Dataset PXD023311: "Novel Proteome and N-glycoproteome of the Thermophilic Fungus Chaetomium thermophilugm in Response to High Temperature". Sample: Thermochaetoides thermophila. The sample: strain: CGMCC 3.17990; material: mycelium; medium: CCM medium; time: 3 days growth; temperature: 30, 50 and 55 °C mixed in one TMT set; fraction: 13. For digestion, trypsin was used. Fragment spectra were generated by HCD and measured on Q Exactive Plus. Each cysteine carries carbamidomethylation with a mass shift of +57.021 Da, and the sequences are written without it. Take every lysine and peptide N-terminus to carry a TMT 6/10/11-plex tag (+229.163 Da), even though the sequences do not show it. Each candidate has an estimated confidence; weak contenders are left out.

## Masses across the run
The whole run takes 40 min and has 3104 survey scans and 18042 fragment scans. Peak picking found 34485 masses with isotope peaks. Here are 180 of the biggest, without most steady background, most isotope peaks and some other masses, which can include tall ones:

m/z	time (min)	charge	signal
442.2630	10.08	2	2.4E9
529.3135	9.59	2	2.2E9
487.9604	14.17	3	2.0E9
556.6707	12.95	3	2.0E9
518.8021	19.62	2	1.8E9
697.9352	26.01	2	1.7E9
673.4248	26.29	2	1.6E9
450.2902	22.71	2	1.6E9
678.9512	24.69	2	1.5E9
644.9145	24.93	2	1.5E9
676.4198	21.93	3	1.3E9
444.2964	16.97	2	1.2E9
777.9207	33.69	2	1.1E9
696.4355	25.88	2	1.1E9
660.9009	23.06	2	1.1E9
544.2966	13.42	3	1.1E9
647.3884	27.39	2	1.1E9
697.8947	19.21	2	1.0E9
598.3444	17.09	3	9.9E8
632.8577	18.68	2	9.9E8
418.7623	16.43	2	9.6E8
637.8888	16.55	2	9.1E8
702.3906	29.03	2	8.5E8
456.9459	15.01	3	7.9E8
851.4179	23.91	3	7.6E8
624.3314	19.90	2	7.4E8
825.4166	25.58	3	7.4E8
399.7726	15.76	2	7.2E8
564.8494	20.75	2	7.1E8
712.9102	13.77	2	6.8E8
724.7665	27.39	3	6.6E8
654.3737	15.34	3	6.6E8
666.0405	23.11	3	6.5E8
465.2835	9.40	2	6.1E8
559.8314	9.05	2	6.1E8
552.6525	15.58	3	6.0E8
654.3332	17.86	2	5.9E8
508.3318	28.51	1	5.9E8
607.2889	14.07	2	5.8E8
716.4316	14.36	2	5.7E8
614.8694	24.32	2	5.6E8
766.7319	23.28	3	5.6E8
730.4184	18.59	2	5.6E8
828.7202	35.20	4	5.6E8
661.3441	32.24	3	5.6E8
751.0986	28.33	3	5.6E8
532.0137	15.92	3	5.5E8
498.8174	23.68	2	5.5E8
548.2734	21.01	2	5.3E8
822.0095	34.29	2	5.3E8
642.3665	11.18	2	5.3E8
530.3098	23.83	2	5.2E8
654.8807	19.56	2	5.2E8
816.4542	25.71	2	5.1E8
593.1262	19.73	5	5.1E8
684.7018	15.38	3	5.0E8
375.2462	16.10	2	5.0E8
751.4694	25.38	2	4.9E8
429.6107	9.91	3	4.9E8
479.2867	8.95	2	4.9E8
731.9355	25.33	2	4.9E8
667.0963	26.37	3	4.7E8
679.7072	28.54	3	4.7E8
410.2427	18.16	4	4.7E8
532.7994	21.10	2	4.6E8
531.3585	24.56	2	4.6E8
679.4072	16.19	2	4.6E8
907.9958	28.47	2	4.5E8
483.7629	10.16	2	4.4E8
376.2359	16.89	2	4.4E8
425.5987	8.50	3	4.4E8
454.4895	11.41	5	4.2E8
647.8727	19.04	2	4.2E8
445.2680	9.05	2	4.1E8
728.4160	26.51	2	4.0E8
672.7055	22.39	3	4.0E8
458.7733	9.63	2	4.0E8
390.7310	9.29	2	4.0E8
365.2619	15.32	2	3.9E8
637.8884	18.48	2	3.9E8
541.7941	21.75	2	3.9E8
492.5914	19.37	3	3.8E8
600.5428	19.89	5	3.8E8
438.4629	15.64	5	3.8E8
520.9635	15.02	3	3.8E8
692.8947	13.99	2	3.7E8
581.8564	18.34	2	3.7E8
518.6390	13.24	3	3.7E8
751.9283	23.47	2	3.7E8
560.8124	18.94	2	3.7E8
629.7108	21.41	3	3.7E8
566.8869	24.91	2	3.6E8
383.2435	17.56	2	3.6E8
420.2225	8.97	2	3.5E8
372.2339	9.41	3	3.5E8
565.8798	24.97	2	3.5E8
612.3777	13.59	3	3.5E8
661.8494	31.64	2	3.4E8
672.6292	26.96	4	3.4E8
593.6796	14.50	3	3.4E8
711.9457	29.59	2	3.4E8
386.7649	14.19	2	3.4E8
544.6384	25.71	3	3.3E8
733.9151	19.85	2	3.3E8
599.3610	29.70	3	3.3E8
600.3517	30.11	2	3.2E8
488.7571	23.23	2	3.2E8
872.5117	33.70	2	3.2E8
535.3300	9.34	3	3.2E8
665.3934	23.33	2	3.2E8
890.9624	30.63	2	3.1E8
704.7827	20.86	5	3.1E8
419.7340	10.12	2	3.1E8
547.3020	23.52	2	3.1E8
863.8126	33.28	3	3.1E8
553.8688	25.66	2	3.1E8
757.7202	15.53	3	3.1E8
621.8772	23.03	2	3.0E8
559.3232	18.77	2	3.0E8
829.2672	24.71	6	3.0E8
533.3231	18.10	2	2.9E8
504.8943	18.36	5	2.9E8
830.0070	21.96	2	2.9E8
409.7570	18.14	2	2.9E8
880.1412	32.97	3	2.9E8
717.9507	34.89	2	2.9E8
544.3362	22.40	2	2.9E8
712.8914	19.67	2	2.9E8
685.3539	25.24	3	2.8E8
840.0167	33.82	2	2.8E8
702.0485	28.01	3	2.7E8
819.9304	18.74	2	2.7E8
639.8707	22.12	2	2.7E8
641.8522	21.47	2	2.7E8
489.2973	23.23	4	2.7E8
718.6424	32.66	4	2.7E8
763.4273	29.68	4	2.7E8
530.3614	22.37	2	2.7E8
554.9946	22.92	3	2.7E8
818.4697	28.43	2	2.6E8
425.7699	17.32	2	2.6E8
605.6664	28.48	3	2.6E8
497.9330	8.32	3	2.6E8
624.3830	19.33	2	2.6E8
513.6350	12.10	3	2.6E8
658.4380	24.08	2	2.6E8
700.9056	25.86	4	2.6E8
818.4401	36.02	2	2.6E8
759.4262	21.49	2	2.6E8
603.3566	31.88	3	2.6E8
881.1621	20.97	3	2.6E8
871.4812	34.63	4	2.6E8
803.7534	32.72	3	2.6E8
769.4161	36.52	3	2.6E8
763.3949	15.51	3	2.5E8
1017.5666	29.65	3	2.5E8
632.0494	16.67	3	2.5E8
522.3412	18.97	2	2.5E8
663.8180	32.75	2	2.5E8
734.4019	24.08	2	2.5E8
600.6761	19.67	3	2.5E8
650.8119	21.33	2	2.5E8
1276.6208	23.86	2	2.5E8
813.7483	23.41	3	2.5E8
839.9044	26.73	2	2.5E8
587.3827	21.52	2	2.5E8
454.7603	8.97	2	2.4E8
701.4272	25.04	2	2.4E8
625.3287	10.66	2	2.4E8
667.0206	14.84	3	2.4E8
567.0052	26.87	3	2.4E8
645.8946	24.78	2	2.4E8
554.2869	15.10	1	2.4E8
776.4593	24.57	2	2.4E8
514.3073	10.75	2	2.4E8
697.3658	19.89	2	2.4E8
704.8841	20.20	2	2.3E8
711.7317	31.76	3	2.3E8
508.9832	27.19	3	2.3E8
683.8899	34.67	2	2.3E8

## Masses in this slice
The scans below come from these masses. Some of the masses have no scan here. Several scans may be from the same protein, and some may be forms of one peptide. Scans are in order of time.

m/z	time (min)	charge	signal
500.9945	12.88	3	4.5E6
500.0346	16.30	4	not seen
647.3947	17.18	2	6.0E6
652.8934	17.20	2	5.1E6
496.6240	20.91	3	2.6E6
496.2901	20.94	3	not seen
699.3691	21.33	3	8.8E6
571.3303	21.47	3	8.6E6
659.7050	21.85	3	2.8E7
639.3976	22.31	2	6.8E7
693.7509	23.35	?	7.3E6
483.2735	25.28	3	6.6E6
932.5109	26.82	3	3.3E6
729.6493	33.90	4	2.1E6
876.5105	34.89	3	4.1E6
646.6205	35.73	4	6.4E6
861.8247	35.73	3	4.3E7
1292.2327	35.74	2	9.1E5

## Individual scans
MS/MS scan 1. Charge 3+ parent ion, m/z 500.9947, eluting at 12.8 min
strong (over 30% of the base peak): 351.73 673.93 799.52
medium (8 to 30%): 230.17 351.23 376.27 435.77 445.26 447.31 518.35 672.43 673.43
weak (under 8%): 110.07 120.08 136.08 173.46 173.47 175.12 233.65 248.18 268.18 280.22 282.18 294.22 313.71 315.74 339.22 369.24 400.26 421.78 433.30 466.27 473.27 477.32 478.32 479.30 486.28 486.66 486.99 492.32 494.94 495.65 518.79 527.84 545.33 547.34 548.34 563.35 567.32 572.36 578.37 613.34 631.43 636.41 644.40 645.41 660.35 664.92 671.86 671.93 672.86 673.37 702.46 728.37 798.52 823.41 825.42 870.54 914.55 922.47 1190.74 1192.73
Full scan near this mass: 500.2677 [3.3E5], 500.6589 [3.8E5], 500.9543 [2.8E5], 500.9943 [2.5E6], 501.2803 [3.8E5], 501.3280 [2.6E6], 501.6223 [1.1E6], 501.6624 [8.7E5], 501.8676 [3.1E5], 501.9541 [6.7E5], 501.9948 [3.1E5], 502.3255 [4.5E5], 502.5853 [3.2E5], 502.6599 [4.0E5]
Interpretation: KDPALAAK 99%
From: L-asparaginase-like protein (CTHT_0041660, G0SAB3, Chaetomium thermophilum)
Matched peaks: 230.17: intact tag; 282.18: internal PAL; 294.22: b1²⁺; 351.73: b2²⁺; 376.27: y1; 400.26: b3²⁺; 435.77: b4²⁺; 447.31: y2; 492.32: b5²⁺; 518.35: y3; 527.84: b6²⁺; 563.35: b7²⁺; 631.43: y4; 702.46: b2; 870.54: b4; 914.55: y7
Likely co-fragmented peptide: RPPPPDFPPPR (3+), giving 175.12: y1; 466.27: y4; 613.34: y5; 728.37: y6; 825.42: y7; 922.47: y8

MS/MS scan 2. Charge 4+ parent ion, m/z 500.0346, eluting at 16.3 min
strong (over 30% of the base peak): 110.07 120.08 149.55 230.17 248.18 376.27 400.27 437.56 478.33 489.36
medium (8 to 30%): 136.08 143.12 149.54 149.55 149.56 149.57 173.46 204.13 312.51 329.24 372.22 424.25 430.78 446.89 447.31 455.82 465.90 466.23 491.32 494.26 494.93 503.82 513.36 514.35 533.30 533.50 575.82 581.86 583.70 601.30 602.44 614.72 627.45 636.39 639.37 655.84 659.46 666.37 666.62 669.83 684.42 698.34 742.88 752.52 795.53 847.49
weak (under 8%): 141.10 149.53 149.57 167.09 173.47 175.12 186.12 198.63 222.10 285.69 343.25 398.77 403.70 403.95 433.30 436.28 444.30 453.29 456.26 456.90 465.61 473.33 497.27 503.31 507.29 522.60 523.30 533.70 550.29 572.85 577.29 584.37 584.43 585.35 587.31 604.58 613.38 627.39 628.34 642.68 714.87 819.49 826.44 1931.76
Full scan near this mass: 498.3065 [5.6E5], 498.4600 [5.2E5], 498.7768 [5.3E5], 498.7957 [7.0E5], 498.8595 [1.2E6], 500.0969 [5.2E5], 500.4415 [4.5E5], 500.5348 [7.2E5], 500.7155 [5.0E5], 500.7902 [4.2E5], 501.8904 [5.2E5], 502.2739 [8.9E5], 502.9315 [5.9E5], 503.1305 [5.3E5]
Interpretation: VAIGGGYHGCHGILK 99%
From: Putative pyridoxal phosphate binding protein (CTHT_0003130, G0RZJ0, Chaetomium thermophilum)
Matched peaks: 110.07: imm H; 136.08: imm Y; 230.17: intact tag; 329.24: b1; 376.27: y1; 398.77: y5²⁺; 400.27: b2; 446.89: b11³⁺; 465.90: b12³⁺; 466.23: b12³⁺ 13C; 489.36: y2; 507.29: y7²⁺; 513.36: b3; 575.82: y8²⁺; 584.43: y3-H2O; 601.30: b10²⁺; 602.44: y3; 659.46: y4; 666.37: precursor³⁺; 669.83: b11²⁺; 684.42: b6; 698.34: b12²⁺; 742.88: y12²⁺; 819.49: a7; 847.49: b7

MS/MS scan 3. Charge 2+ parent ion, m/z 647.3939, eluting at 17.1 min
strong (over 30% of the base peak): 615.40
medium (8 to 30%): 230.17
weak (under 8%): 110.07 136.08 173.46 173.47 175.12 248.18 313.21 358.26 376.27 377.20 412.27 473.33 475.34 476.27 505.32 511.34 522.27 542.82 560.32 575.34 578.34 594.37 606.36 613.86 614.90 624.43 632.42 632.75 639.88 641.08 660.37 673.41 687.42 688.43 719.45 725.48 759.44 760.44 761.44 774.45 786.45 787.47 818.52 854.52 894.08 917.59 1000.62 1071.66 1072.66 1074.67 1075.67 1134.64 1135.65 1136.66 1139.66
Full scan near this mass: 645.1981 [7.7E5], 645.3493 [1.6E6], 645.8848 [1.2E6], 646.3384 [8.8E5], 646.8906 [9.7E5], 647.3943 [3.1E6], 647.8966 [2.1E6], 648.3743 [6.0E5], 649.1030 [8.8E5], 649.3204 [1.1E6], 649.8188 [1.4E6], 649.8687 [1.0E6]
Interpretation: M(+15.99)VVLTEK 90%
From: Proteasome subunit beta (CTHT_0000100, G0RXR3, Chaetomium thermophilum)
Matched peaks: 230.17: intact tag; 358.26: y1-H2O; 376.27: y1; 377.20: b1; 412.27: b2-CH4SO; 476.27: b2; 505.32: y2; 511.34: b3-CH4SO; 575.34: b3; 606.36: y3; 615.40: precursor-CH4SO²⁺; 624.43: b4-CH4SO; 688.43: b4; 719.45: y4; 725.48: b5-CH4SO; 818.52: y5; 854.52: b6-CH4SO; 917.59: y6

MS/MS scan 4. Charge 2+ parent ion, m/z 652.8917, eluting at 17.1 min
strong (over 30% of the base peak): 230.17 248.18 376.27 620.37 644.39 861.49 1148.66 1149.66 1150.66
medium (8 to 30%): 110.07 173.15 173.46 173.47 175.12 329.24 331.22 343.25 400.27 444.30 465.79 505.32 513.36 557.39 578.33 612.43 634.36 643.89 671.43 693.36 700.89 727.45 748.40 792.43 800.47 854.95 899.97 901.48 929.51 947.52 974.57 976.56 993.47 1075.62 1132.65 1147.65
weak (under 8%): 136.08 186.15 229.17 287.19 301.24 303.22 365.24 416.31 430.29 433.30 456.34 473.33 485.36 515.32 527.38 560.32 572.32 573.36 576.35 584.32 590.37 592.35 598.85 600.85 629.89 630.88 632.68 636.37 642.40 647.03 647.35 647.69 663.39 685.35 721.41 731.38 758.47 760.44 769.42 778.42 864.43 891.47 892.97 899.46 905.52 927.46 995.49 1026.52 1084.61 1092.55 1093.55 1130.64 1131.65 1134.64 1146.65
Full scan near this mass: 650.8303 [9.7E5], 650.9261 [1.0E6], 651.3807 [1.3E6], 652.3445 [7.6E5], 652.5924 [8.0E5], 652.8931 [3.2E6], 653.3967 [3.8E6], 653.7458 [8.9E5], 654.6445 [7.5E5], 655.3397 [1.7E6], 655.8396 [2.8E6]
Interpretation: TILNEEK 99%
From: Acetyltransferase-like protein (CTHT_0064420, G0SEN9, Chaetomium thermophilum)
Matched peaks: 230.17: intact tag; 303.22: a1; 331.22: b1; 376.27: y1; 416.31: a2; 444.30: b2; 505.32: y2; 557.39: b3; 634.36: y3; 643.89: precursor-H2O²⁺; 644.39: precursor-NH3²⁺; 671.43: b4; 731.38: y4-NH3; 748.40: y4; 800.47: b5; 861.49: y5; 929.51: b6; 974.57: y6

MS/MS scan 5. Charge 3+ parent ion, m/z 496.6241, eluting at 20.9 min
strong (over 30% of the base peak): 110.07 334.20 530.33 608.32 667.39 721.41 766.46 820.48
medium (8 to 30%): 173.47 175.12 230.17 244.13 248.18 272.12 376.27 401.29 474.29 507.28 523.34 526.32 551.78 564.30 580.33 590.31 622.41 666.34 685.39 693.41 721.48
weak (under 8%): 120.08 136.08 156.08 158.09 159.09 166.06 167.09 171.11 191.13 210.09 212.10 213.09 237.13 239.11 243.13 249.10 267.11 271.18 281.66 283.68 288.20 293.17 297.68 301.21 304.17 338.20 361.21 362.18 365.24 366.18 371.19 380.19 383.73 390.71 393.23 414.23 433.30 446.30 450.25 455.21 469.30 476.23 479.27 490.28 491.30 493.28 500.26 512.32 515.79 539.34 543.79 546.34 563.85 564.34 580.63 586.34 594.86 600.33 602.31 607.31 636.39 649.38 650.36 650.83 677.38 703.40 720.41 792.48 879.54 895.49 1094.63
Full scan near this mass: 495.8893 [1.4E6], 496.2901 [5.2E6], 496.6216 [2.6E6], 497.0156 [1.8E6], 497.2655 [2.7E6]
Interpretation: YGGTIVHEIIR picked at isotope +1 99%
From: Uncharacterized protein (CTHT_0015440, G0S1Z9, Chaetomium thermophilum)
Matched peaks: 110.07: imm H; 136.08: imm Y; 158.09: y1-NH3; 175.12: y1; 230.17: intact tag; 237.13: internal VH; 239.11: internal HE-CO; 243.13: internal EI; 249.10: internal HE-H2O; 267.11: internal HE; 271.18: y2-NH3; 288.20: y2; 334.20: y5²⁺; 362.18: internal HEI-H2O; 365.24: a1; 366.18: internal VHE; 380.19: internal HEI; 383.73: y6²⁺; 393.23: b1; 401.29: y3; 450.25: b2; 479.27: b7²⁺; 490.28: precursor-H2O³⁺; 493.28: internal HEII; 507.28: b3; 512.32: y4-H2O; 530.33: y4; 543.79: b8²⁺; 580.33: a4; 590.31: b4-H2O; 600.33: b9²⁺; 608.32: b4; 650.36: y5-NH3; 667.39: y5; 693.41: a5; 703.40: b5-H2O; 721.41: b5; 766.46: y6; 792.48: a6; 820.48: b6; 879.54: y7; 1094.63: y10

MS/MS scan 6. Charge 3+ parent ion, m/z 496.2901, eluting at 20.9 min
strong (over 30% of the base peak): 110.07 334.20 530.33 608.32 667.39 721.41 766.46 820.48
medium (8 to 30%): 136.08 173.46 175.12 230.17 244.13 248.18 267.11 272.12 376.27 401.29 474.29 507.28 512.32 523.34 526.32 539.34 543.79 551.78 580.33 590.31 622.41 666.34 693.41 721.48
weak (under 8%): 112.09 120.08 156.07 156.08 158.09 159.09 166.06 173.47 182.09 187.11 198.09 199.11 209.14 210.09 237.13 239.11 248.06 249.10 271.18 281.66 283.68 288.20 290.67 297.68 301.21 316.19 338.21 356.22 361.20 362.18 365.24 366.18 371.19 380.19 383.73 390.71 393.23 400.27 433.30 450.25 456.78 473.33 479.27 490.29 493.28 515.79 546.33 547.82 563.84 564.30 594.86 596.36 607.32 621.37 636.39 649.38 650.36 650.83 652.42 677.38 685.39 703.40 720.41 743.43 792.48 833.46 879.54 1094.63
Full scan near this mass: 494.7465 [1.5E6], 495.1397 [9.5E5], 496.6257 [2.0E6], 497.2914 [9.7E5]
Interpretation: YGGTIVHEIIR 99%
From: Uncharacterized protein (CTHT_0015440, G0S1Z9, Chaetomium thermophilum)
Matched peaks: 110.07: imm H; 112.09: imm R-NH3; 136.08: imm Y; 158.09: y1-NH3; 175.12: y1; 209.14: internal VH-CO; 230.17: intact tag; 237.13: internal VH; 239.11: internal HE-CO; 249.10: internal HE-H2O; 267.11: internal HE; 271.18: y2-NH3; 288.20: y2; 334.20: y5²⁺; 338.21: internal EII-H2O; 356.22: internal EII; 362.18: internal HEI-H2O; 365.24: a1; 366.18: internal VHE; 380.19: internal HEI; 383.73: y6²⁺; 393.23: b1; 401.29: y3; 450.25: b2; 479.27: b7²⁺; 490.29: precursor-H2O³⁺; 493.28: internal HEII; 507.28: b3; 512.32: y4-H2O; 530.33: y4; 543.79: b8²⁺; 547.82: y10²⁺; 580.33: a4; 590.31: b4-H2O; 608.32: b4; 649.38: y5-H2O; 650.36: y5-NH3; 667.39: y5; 693.41: a5; 703.40: b5-H2O; 721.41: b5; 766.46: y6; 792.48: a6; 820.48: b6; 879.54: y7; 1094.63: y10

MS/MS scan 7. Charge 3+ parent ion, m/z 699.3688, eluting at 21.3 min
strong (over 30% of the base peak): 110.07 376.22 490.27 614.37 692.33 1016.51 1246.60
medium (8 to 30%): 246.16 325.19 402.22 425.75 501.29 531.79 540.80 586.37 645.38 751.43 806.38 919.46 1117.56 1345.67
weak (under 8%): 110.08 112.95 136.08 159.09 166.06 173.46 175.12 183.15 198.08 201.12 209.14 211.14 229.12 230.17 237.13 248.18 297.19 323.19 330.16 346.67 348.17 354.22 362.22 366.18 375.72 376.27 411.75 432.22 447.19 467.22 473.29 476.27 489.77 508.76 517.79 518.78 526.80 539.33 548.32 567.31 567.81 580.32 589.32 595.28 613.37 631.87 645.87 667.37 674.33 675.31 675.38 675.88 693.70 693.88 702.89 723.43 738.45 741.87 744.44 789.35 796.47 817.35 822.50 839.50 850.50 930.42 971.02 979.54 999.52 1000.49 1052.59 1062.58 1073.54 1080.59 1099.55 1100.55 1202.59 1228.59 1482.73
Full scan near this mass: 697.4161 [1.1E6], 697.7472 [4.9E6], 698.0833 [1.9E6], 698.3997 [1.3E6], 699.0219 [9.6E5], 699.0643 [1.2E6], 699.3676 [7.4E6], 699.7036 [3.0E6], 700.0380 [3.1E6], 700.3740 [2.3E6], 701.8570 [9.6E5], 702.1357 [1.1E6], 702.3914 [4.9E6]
Interpretation: GDVIHVETPLNPYGEAR 99%
From: Putative pyridoxal phosphate binding protein (CTHT_0003130, G0RZJ0, Chaetomium thermophilum)
Matched peaks: 110.07: imm H; 136.08: imm Y; 175.12: y1; 183.15: internal PL-CO; 201.12: internal VE-CO; 209.14: internal HV-CO; 211.14: internal PL; 229.12: internal VE; 230.17: intact tag; 237.13: internal HV; 246.16: y2; 325.19: internal PLN; 330.16: internal VET; 346.67: y6²⁺; 348.17: internal HVE-H2O; 366.18: internal HVE; 376.22: b5²⁺; 402.22: b2; 425.75: b6²⁺; 432.22: y4; 447.19: internal PYGE; 467.22: internal HVET; 473.29: a3; 490.27: b7²⁺; 501.29: b3; 508.76: y9²⁺; 531.79: b8-H2O²⁺; 540.80: b8²⁺; 580.32: b9-H2O²⁺; 586.37: a4; 589.32: b9²⁺; 595.28: y5; 614.37: b4; 645.87: b10²⁺; 674.33: y6-H2O; 675.31: y6-NH3; 692.33: y6; 693.70: precursor-NH3³⁺; 693.88: b11-H2O²⁺; 702.89: b11²⁺; 723.43: a5; 741.87: y13²⁺; 751.43: b5; 789.35: y7-NH3; 806.38: y7; 822.50: a6; 850.50: b6; 919.46: y8; 979.54: b7; 1016.51: y9; 1052.59: a8; 1062.58: b8-H2O; 1080.59: b8; 1099.55: y10-H2O; 1100.55: y10-H2O 13C; 1117.56: y10; 1228.59: y11-H2O; 1246.60: y11; 1345.67: y12; 1482.73: y13

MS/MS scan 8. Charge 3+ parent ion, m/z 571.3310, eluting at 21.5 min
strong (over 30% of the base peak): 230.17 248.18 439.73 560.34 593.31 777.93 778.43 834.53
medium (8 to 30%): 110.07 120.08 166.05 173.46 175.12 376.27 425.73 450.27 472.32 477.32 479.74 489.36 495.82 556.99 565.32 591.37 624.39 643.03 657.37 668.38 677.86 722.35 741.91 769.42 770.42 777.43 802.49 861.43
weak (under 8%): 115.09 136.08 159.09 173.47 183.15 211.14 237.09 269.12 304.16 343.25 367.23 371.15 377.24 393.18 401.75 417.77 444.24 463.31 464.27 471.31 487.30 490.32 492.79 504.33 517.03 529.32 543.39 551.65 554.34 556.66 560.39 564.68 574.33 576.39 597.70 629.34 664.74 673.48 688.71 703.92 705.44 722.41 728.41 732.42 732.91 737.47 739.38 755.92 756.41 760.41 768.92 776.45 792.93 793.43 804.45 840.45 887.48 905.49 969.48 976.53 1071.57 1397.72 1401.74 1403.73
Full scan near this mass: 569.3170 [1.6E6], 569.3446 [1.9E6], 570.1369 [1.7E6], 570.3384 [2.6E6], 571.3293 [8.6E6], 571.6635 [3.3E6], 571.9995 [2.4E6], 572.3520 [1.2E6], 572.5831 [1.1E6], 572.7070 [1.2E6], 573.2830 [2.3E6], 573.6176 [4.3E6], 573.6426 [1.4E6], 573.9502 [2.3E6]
Interpretation: FSEERPLFTK 99%
From: non-specific serine/threonine protein kinase (CTHT_0000300, G0RXT3, Chaetomium thermophilum)
Matched peaks: 120.08: imm F; 230.17: intact tag; 376.27: y1; 377.24: b1; 417.77: y5²⁺; 439.73: b5²⁺; 464.27: b2; 477.32: y2; 479.74: b6-NH3²⁺; 487.30: y6-NH3²⁺; 495.82: y6²⁺; 560.34: y7²⁺; 565.32: precursor-H2O³⁺; 593.31: b3; 624.39: y3; 668.38: y9²⁺; 722.35: b4; 737.47: y4; 834.53: y5; 861.43: b5-NH3; 1071.57: b7-NH3

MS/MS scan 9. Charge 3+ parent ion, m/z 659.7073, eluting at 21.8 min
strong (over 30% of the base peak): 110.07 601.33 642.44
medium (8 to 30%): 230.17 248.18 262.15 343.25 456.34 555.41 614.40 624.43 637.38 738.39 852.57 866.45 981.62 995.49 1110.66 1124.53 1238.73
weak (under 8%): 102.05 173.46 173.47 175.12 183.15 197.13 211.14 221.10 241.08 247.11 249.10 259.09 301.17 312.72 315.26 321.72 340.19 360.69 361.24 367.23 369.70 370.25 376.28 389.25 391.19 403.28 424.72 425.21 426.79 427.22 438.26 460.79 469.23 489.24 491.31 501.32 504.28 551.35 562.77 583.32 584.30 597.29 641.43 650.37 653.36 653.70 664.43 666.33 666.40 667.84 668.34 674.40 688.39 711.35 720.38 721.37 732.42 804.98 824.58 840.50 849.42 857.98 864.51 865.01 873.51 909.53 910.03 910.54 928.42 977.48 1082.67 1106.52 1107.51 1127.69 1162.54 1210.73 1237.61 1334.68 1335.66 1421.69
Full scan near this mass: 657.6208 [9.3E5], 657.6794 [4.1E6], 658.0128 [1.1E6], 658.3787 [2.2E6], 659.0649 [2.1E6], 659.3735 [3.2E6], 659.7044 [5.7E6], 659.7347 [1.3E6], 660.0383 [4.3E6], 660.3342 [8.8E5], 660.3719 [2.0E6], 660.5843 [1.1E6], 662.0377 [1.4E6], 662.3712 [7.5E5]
Interpretation: LIVSPIEEQHPLESR picked at isotope +1 99%
From: Putative oxysterol binding protein (CTHT_0010330, G0S0K4, Chaetomium thermophilum)
Matched peaks: 102.05: imm E; 110.07: imm H; 175.12: y1; 183.15: internal PI-CO; 211.14: internal PI; 230.17: intact tag; 241.08: internal EE-H2O; 259.09: internal EE; 262.15: y2; 301.17: y5²⁺; 315.26: a1; 340.19: internal PIE; 343.25: b1; 360.69: y6-H2O²⁺; 369.70: y6²⁺; 391.19: y3; 424.72: y7-H2O²⁺; 425.21: y7-NH3²⁺; 427.22: internal SPIE; 456.34: b2; 469.23: internal PIEE; 489.24: y8-H2O²⁺; 504.28: y4; 555.41: b3; 562.77: y9²⁺; 583.32: y5-H2O; 584.30: y5-NH3; 597.29: internal PIEEQ; 601.33: y5; 624.43: b4-H2O; 642.44: b4; 653.36: precursor-H2O³⁺; 653.70: precursor-NH3³⁺; 667.84: y11²⁺; 668.34: y11²⁺ 13C; 688.39: b10²⁺; 711.35: y12²⁺; 720.38: y6-H2O; 721.37: y6-NH3; 738.39: y6; 824.58: a6; 849.42: y7-NH3; 852.57: b6; 857.98: b13²⁺; 866.45: y7; 977.48: y8-H2O; 981.62: b7; 995.49: y8; 1082.67: a8; 1106.52: y9-H2O; 1107.51: y9-NH3; 1110.66: b8; 1124.53: y9; 1210.73: a9; 1237.61: y10; 1238.73: b9; 1334.68: y11; 1421.69: y12

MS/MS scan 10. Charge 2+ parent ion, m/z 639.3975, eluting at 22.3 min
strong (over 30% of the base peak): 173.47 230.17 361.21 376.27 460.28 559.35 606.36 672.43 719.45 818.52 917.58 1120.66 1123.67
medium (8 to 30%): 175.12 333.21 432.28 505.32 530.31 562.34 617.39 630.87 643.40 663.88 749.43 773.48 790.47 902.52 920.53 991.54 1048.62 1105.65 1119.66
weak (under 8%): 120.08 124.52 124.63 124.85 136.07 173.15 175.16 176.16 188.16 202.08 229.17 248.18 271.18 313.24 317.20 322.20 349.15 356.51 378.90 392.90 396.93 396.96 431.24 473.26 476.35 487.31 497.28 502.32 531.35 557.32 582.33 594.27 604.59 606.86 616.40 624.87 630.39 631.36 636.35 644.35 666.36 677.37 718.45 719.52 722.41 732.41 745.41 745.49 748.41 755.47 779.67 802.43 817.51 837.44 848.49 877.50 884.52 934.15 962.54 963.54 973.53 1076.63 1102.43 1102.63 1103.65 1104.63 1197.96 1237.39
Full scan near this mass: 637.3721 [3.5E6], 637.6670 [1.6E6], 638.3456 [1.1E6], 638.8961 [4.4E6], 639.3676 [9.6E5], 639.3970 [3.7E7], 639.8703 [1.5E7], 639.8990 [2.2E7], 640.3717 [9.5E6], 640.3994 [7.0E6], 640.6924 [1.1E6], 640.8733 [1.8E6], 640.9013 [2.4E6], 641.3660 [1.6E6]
Compared with scan 3, the neutral mass is about 15.99 Da lighter. Recurring here: that scan's y1, y2, y3, y4, y5 and y6. Moved by the same mass: scan 3's b1 to 361.21, b2 to 460.28, b3 to 559.35, b4 to 672.43.
Interpretation: MVVLTEK 99%
From: Proteasome subunit beta (CTHT_0000100, G0RXR3, Chaetomium thermophilum)
Matched peaks: 230.17: intact tag; 333.21: a1; 361.21: b1; 376.27: y1; 432.28: a2; 460.28: b2; 487.31: y2-H2O; 505.32: y2; 531.35: a3; 559.35: b3; 606.36: y3; 630.39: precursor-H2O²⁺; 672.43: b4; 719.45: y4; 745.49: a5; 755.47: b5-H2O; 773.48: b5; 818.52: y5; 884.52: b6-H2O; 902.52: b6; 917.58: y6

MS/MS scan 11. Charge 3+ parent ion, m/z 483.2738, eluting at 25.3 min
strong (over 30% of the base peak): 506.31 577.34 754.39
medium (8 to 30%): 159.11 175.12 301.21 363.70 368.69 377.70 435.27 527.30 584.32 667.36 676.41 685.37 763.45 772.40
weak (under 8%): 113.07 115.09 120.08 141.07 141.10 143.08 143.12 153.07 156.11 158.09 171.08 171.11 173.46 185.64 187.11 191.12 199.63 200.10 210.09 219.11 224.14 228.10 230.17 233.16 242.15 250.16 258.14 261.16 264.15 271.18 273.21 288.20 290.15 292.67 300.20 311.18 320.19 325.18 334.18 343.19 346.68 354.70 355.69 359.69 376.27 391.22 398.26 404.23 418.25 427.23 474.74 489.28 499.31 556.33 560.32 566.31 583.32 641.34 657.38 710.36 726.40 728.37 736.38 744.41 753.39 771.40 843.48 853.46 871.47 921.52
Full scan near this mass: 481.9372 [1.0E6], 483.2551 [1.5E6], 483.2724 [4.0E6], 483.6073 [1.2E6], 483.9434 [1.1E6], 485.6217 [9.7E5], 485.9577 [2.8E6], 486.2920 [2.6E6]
Interpretation: APEGTSVAAFLR 99%
From: Glutamine synthetase (CTHT_0010780, G0S0P7, Chaetomium thermophilum)
Matched peaks: 115.09: internal AA-CO; 120.08: imm F; 143.08: internal AA; 143.12: internal VA-CO; 158.09: y1-NH3; 159.11: internal SV-CO; 171.11: internal VA; 175.12: y1; 187.11: internal SV; 191.12: internal AF-CO; 219.11: internal AF; 230.17: intact tag; 233.16: internal FL-CO; 242.15: internal VAA; 258.14: internal SVA; 261.16: internal FL; 271.18: y2-NH3; 273.21: a1; 288.20: y2; 290.15: internal AAF; 301.21: b1; 398.26: b2; 418.25: y3-NH3; 435.27: y3; 489.28: y4-NH3; 499.31: a3; 506.31: y4; 527.30: b3; 556.33: a4; 560.32: y5-NH3; 566.31: b4-H2O; 577.34: y5; 584.32: b4; 657.38: a5; 667.36: b5-H2O; 676.41: y6; 685.37: b5; 744.41: a6; 754.39: b6-H2O; 763.45: y7; 772.40: b6; 843.48: a7; 853.46: b7-H2O; 871.47: b7; 921.52: y9

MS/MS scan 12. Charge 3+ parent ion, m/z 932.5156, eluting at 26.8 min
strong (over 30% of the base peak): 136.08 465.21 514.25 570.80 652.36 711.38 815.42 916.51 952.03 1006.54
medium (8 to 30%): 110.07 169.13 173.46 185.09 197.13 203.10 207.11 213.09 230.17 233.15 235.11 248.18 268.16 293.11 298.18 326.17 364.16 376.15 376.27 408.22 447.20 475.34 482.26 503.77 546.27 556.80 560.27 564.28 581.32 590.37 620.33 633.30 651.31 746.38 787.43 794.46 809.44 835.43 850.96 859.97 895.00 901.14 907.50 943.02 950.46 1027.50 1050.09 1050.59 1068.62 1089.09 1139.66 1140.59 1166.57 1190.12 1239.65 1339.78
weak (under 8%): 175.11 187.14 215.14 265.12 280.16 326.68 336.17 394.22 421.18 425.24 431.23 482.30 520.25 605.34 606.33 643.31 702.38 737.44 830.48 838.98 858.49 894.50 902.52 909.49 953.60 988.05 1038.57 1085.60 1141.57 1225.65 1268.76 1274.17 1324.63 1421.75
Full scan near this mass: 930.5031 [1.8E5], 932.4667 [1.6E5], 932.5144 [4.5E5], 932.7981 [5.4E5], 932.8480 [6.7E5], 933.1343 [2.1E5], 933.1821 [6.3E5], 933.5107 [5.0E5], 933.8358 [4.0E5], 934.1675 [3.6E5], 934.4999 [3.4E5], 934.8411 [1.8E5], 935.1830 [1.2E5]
Interpretation: unassigned
Part of the spectrum fits: DHVAYPDLVMTGTCPDGFDVK (3+), giving 376.27: y1; 475.34: y2; 482.26: b2; 581.32: b3; 590.37: y3; 652.36: b4; 737.44: y4; 794.46: y5; 815.42: b5; 909.49: y6; 1006.54: y7; 1027.50: b7; 1140.59: b8; 1166.57: y8; 1239.65: b9; 1324.63: y10

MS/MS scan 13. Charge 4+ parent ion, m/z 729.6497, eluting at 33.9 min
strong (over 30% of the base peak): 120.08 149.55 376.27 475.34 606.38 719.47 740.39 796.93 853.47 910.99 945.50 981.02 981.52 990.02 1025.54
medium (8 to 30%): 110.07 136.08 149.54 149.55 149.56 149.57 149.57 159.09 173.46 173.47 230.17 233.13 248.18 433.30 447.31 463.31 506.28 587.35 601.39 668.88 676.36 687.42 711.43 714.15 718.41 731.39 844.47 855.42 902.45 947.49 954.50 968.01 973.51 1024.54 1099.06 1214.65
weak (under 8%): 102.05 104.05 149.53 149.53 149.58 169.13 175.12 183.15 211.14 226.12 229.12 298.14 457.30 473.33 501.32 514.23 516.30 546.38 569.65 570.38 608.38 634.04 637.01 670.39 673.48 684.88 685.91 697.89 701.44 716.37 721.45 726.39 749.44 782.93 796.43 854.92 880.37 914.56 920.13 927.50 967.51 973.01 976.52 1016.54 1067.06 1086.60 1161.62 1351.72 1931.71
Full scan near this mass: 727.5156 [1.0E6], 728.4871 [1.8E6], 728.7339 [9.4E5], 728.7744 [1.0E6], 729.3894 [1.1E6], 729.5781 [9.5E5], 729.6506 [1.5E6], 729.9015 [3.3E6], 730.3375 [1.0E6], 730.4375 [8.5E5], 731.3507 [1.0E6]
Interpretation: EFPQLELQHQLIDSAAM(+15.99)IMVK 99%
From: 3-isopropylmalate dehydrogenase (CTHT_0023800, G0S522, Chaetomium thermophilum)
Matched peaks: 102.05: imm E; 104.05: imm M; 110.07: imm H; 120.08: imm F; 226.12: internal PQ; 229.12: internal ID; 230.17: intact tag; 376.27: y1; 475.34: y2; 506.28: b2; 606.38: y3; 676.36: b9²⁺; 719.47: y4; 731.39: b4; 740.39: b10²⁺; 782.93: y12²⁺; 796.93: b11²⁺; 844.47: b5; 853.47: b12²⁺; 910.99: b13²⁺; 945.50: b14-H2O²⁺; 954.50: b14²⁺; 973.51: b6; 981.02: b15-H2O²⁺; 981.52: b15-H2O²⁺ 13C; 990.02: b15²⁺; 1016.54: b16-H2O²⁺; 1025.54: b16²⁺; 1086.60: b7; 1099.06: b17²⁺; 1214.65: b8; 1351.72: b9

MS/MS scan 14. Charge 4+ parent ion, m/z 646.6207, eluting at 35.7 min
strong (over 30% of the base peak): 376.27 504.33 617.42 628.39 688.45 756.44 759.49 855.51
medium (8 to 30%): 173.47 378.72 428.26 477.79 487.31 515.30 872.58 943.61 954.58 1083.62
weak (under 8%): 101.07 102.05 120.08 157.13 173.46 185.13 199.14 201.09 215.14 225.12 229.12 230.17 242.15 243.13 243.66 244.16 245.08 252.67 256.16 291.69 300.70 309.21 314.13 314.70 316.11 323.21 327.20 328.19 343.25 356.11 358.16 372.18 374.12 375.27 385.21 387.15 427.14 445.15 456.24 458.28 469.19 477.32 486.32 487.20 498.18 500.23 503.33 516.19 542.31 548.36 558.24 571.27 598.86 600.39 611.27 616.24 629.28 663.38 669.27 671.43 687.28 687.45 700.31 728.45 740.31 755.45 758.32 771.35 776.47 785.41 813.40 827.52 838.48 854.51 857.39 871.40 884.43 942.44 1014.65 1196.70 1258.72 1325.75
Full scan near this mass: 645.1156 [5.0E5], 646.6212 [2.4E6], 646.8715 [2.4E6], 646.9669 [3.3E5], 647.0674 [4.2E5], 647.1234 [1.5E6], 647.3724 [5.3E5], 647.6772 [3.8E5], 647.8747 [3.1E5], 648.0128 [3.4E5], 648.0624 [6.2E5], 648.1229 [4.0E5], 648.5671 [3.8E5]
Interpretation: LN(+0.98)GLQVVELEDEAALAALQK 99%
From: Putative pyridoxal phosphate binding protein (CTHT_0003130, G0RZJ0, Chaetomium thermophilum)
Matched peaks: 101.07: imm Q; 102.05: imm E; 157.13: internal AL-CO; 185.13: internal AL; 199.14: internal VV; 201.09: internal EA; 215.14: internal EL-CO; 225.12: internal EL-H2O; 229.12: internal VE; 230.17: intact tag; 242.15: internal LQ; 243.13: internal EL; 244.16: y2-NH3²⁺; 245.08: internal ED; 252.67: y2²⁺; 256.16: internal AAL; 300.70: y3-NH3²⁺; 309.21: y3²⁺; 316.11: internal DEA; 327.20: internal QVV; 328.19: internal VVE; 343.25: b1; 356.11: internal EDE-H2O; 358.16: internal LED; 372.18: internal ELE; 374.12: internal EDE; 376.27: y1; 385.21: internal EAAL; 387.15: internal DEAA; 445.15: internal EDEA; 456.24: internal QVVE; 458.28: b2; 486.32: y2-H2O; 487.20: internal ELED; 487.31: a3; 504.33: y2; 515.30: b3; 600.39: y3-NH3; 617.42: y3; 628.39: b4; 671.43: y4-NH3; 688.45: y4; 728.45: a5; 756.44: b5; 759.49: y5; 827.52: a6; 838.48: b6-NH3; 855.51: b6; 872.58: y6; 943.61: y7; 954.58: b7; 1014.65: y8; 1083.62: b8; 1196.70: b9; 1258.72: y10; 1325.75: b10

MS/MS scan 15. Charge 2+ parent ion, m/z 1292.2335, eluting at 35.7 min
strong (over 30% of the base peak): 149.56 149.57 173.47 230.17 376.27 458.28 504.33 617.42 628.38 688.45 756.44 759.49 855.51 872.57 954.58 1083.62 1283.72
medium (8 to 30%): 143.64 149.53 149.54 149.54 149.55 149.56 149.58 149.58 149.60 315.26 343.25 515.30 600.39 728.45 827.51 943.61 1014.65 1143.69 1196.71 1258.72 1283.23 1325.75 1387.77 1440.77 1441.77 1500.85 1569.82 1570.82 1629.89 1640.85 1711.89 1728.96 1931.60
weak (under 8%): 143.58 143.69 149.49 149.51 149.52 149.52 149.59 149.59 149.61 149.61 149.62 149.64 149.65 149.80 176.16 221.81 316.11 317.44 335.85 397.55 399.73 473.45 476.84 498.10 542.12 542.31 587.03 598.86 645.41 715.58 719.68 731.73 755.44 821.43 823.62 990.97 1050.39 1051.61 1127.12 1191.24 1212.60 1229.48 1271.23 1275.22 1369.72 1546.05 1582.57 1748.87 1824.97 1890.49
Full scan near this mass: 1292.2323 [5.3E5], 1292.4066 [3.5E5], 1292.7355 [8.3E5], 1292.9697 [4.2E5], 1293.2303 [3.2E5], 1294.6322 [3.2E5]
The same neutral mass as scan 14, at another charge and at about the same time. The peaks in common include scan 14's y2, y3, y4, y5, y6, y7, y8 and y10.
Interpretation: LN(+0.98)GLQVVELEDEAALAALQK 99%
From: Putative pyridoxal phosphate binding protein (CTHT_0003130, G0RZJ0, Chaetomium thermophilum)
Matched peaks: 230.17: intact tag; 315.26: a1; 316.11: internal DEA; 343.25: b1; 376.27: y1; 458.28: b2; 504.33: y2; 515.30: b3; 600.39: y3-NH3; 617.42: y3; 628.38: b4; 688.45: y4; 728.45: a5; 756.44: b5; 759.49: y5; 827.51: a6; 855.51: b6; 872.57: y6; 943.61: y7; 954.58: b7; 1014.65: y8; 1083.62: b8; 1143.69: y9; 1196.71: b9; 1258.72: y10; 1283.23: precursor-H2O²⁺; 1283.72: precursor-NH3²⁺; 1325.75: b10; 1387.77: y11; 1440.77: b11; 1441.77: b11 13C; 1500.85: y12; 1569.82: b12; 1570.82: b12 13C; 1629.89: y13; 1640.85: b13; 1711.89: b14; 1728.96: y14; 1824.97: b15

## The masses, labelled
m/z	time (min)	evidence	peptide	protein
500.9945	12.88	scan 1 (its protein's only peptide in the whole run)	KDPALAAK	L-asparaginase-like protein (G0SAB3) (rests on one peptide)
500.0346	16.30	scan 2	VAIGGGYHGCHGILK	Putative pyridoxal phosphate binding protein (G0RZJ0)
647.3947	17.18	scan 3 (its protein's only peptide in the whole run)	M(+15.99)VVLTEK	Proteasome subunit beta (G0RXR3) (rests on one peptide)
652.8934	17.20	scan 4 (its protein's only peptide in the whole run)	TILNEEK	Acetyltransferase-like protein (G0SEN9) (rests on one peptide)
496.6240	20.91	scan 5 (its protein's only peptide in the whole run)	YGGTIVHEIIR picked at isotope +1	Uncharacterized protein (G0S1Z9) (rests on one peptide)
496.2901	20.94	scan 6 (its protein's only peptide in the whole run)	YGGTIVHEIIR	Uncharacterized protein (G0S1Z9) (rests on one peptide)
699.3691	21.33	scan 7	GDVIHVETPLNPYGEAR	Putative pyridoxal phosphate binding protein (G0RZJ0)
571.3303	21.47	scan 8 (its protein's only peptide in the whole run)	FSEERPLFTK	non-specific serine/threonine protein kinase (G0RXT3) (rests on one peptide)
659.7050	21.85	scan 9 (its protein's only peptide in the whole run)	LIVSPIEEQHPLESR picked at isotope +1	Putative oxysterol binding protein (G0S0K4) (rests on one peptide)
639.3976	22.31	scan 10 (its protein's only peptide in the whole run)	MVVLTEK	Proteasome subunit beta (G0RXR3) (rests on one peptide)
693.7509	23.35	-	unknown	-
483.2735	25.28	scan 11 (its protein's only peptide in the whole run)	APEGTSVAAFLR	Glutamine synthetase (G0S0P7) (rests on one peptide)
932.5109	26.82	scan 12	unknown	-
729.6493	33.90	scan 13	EFPQLELQHQLIDSAAM(+15.99)IMVK	3-isopropylmalate dehydrogenase (G0S522)
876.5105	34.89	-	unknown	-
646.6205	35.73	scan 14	LN(+0.98)GLQVVELEDEAALAALQK	Putative pyridoxal phosphate binding protein (G0RZJ0)
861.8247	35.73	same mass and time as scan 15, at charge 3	LN(+0.98)GLQVVELEDEAALAALQK	Putative pyridoxal phosphate binding protein (G0RZJ0)
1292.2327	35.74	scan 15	LN(+0.98)GLQVVELEDEAALAALQK	Putative pyridoxal phosphate binding protein (G0RZJ0)

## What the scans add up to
- Scans 2, 7, 14 and 15: 3 peptides of Putative pyridoxal phosphate binding protein (CTHT_0003130, G0RZJ0, Chaetomium thermophilum). These scans cover residues 128-142 and 147-183 of its 420 residues.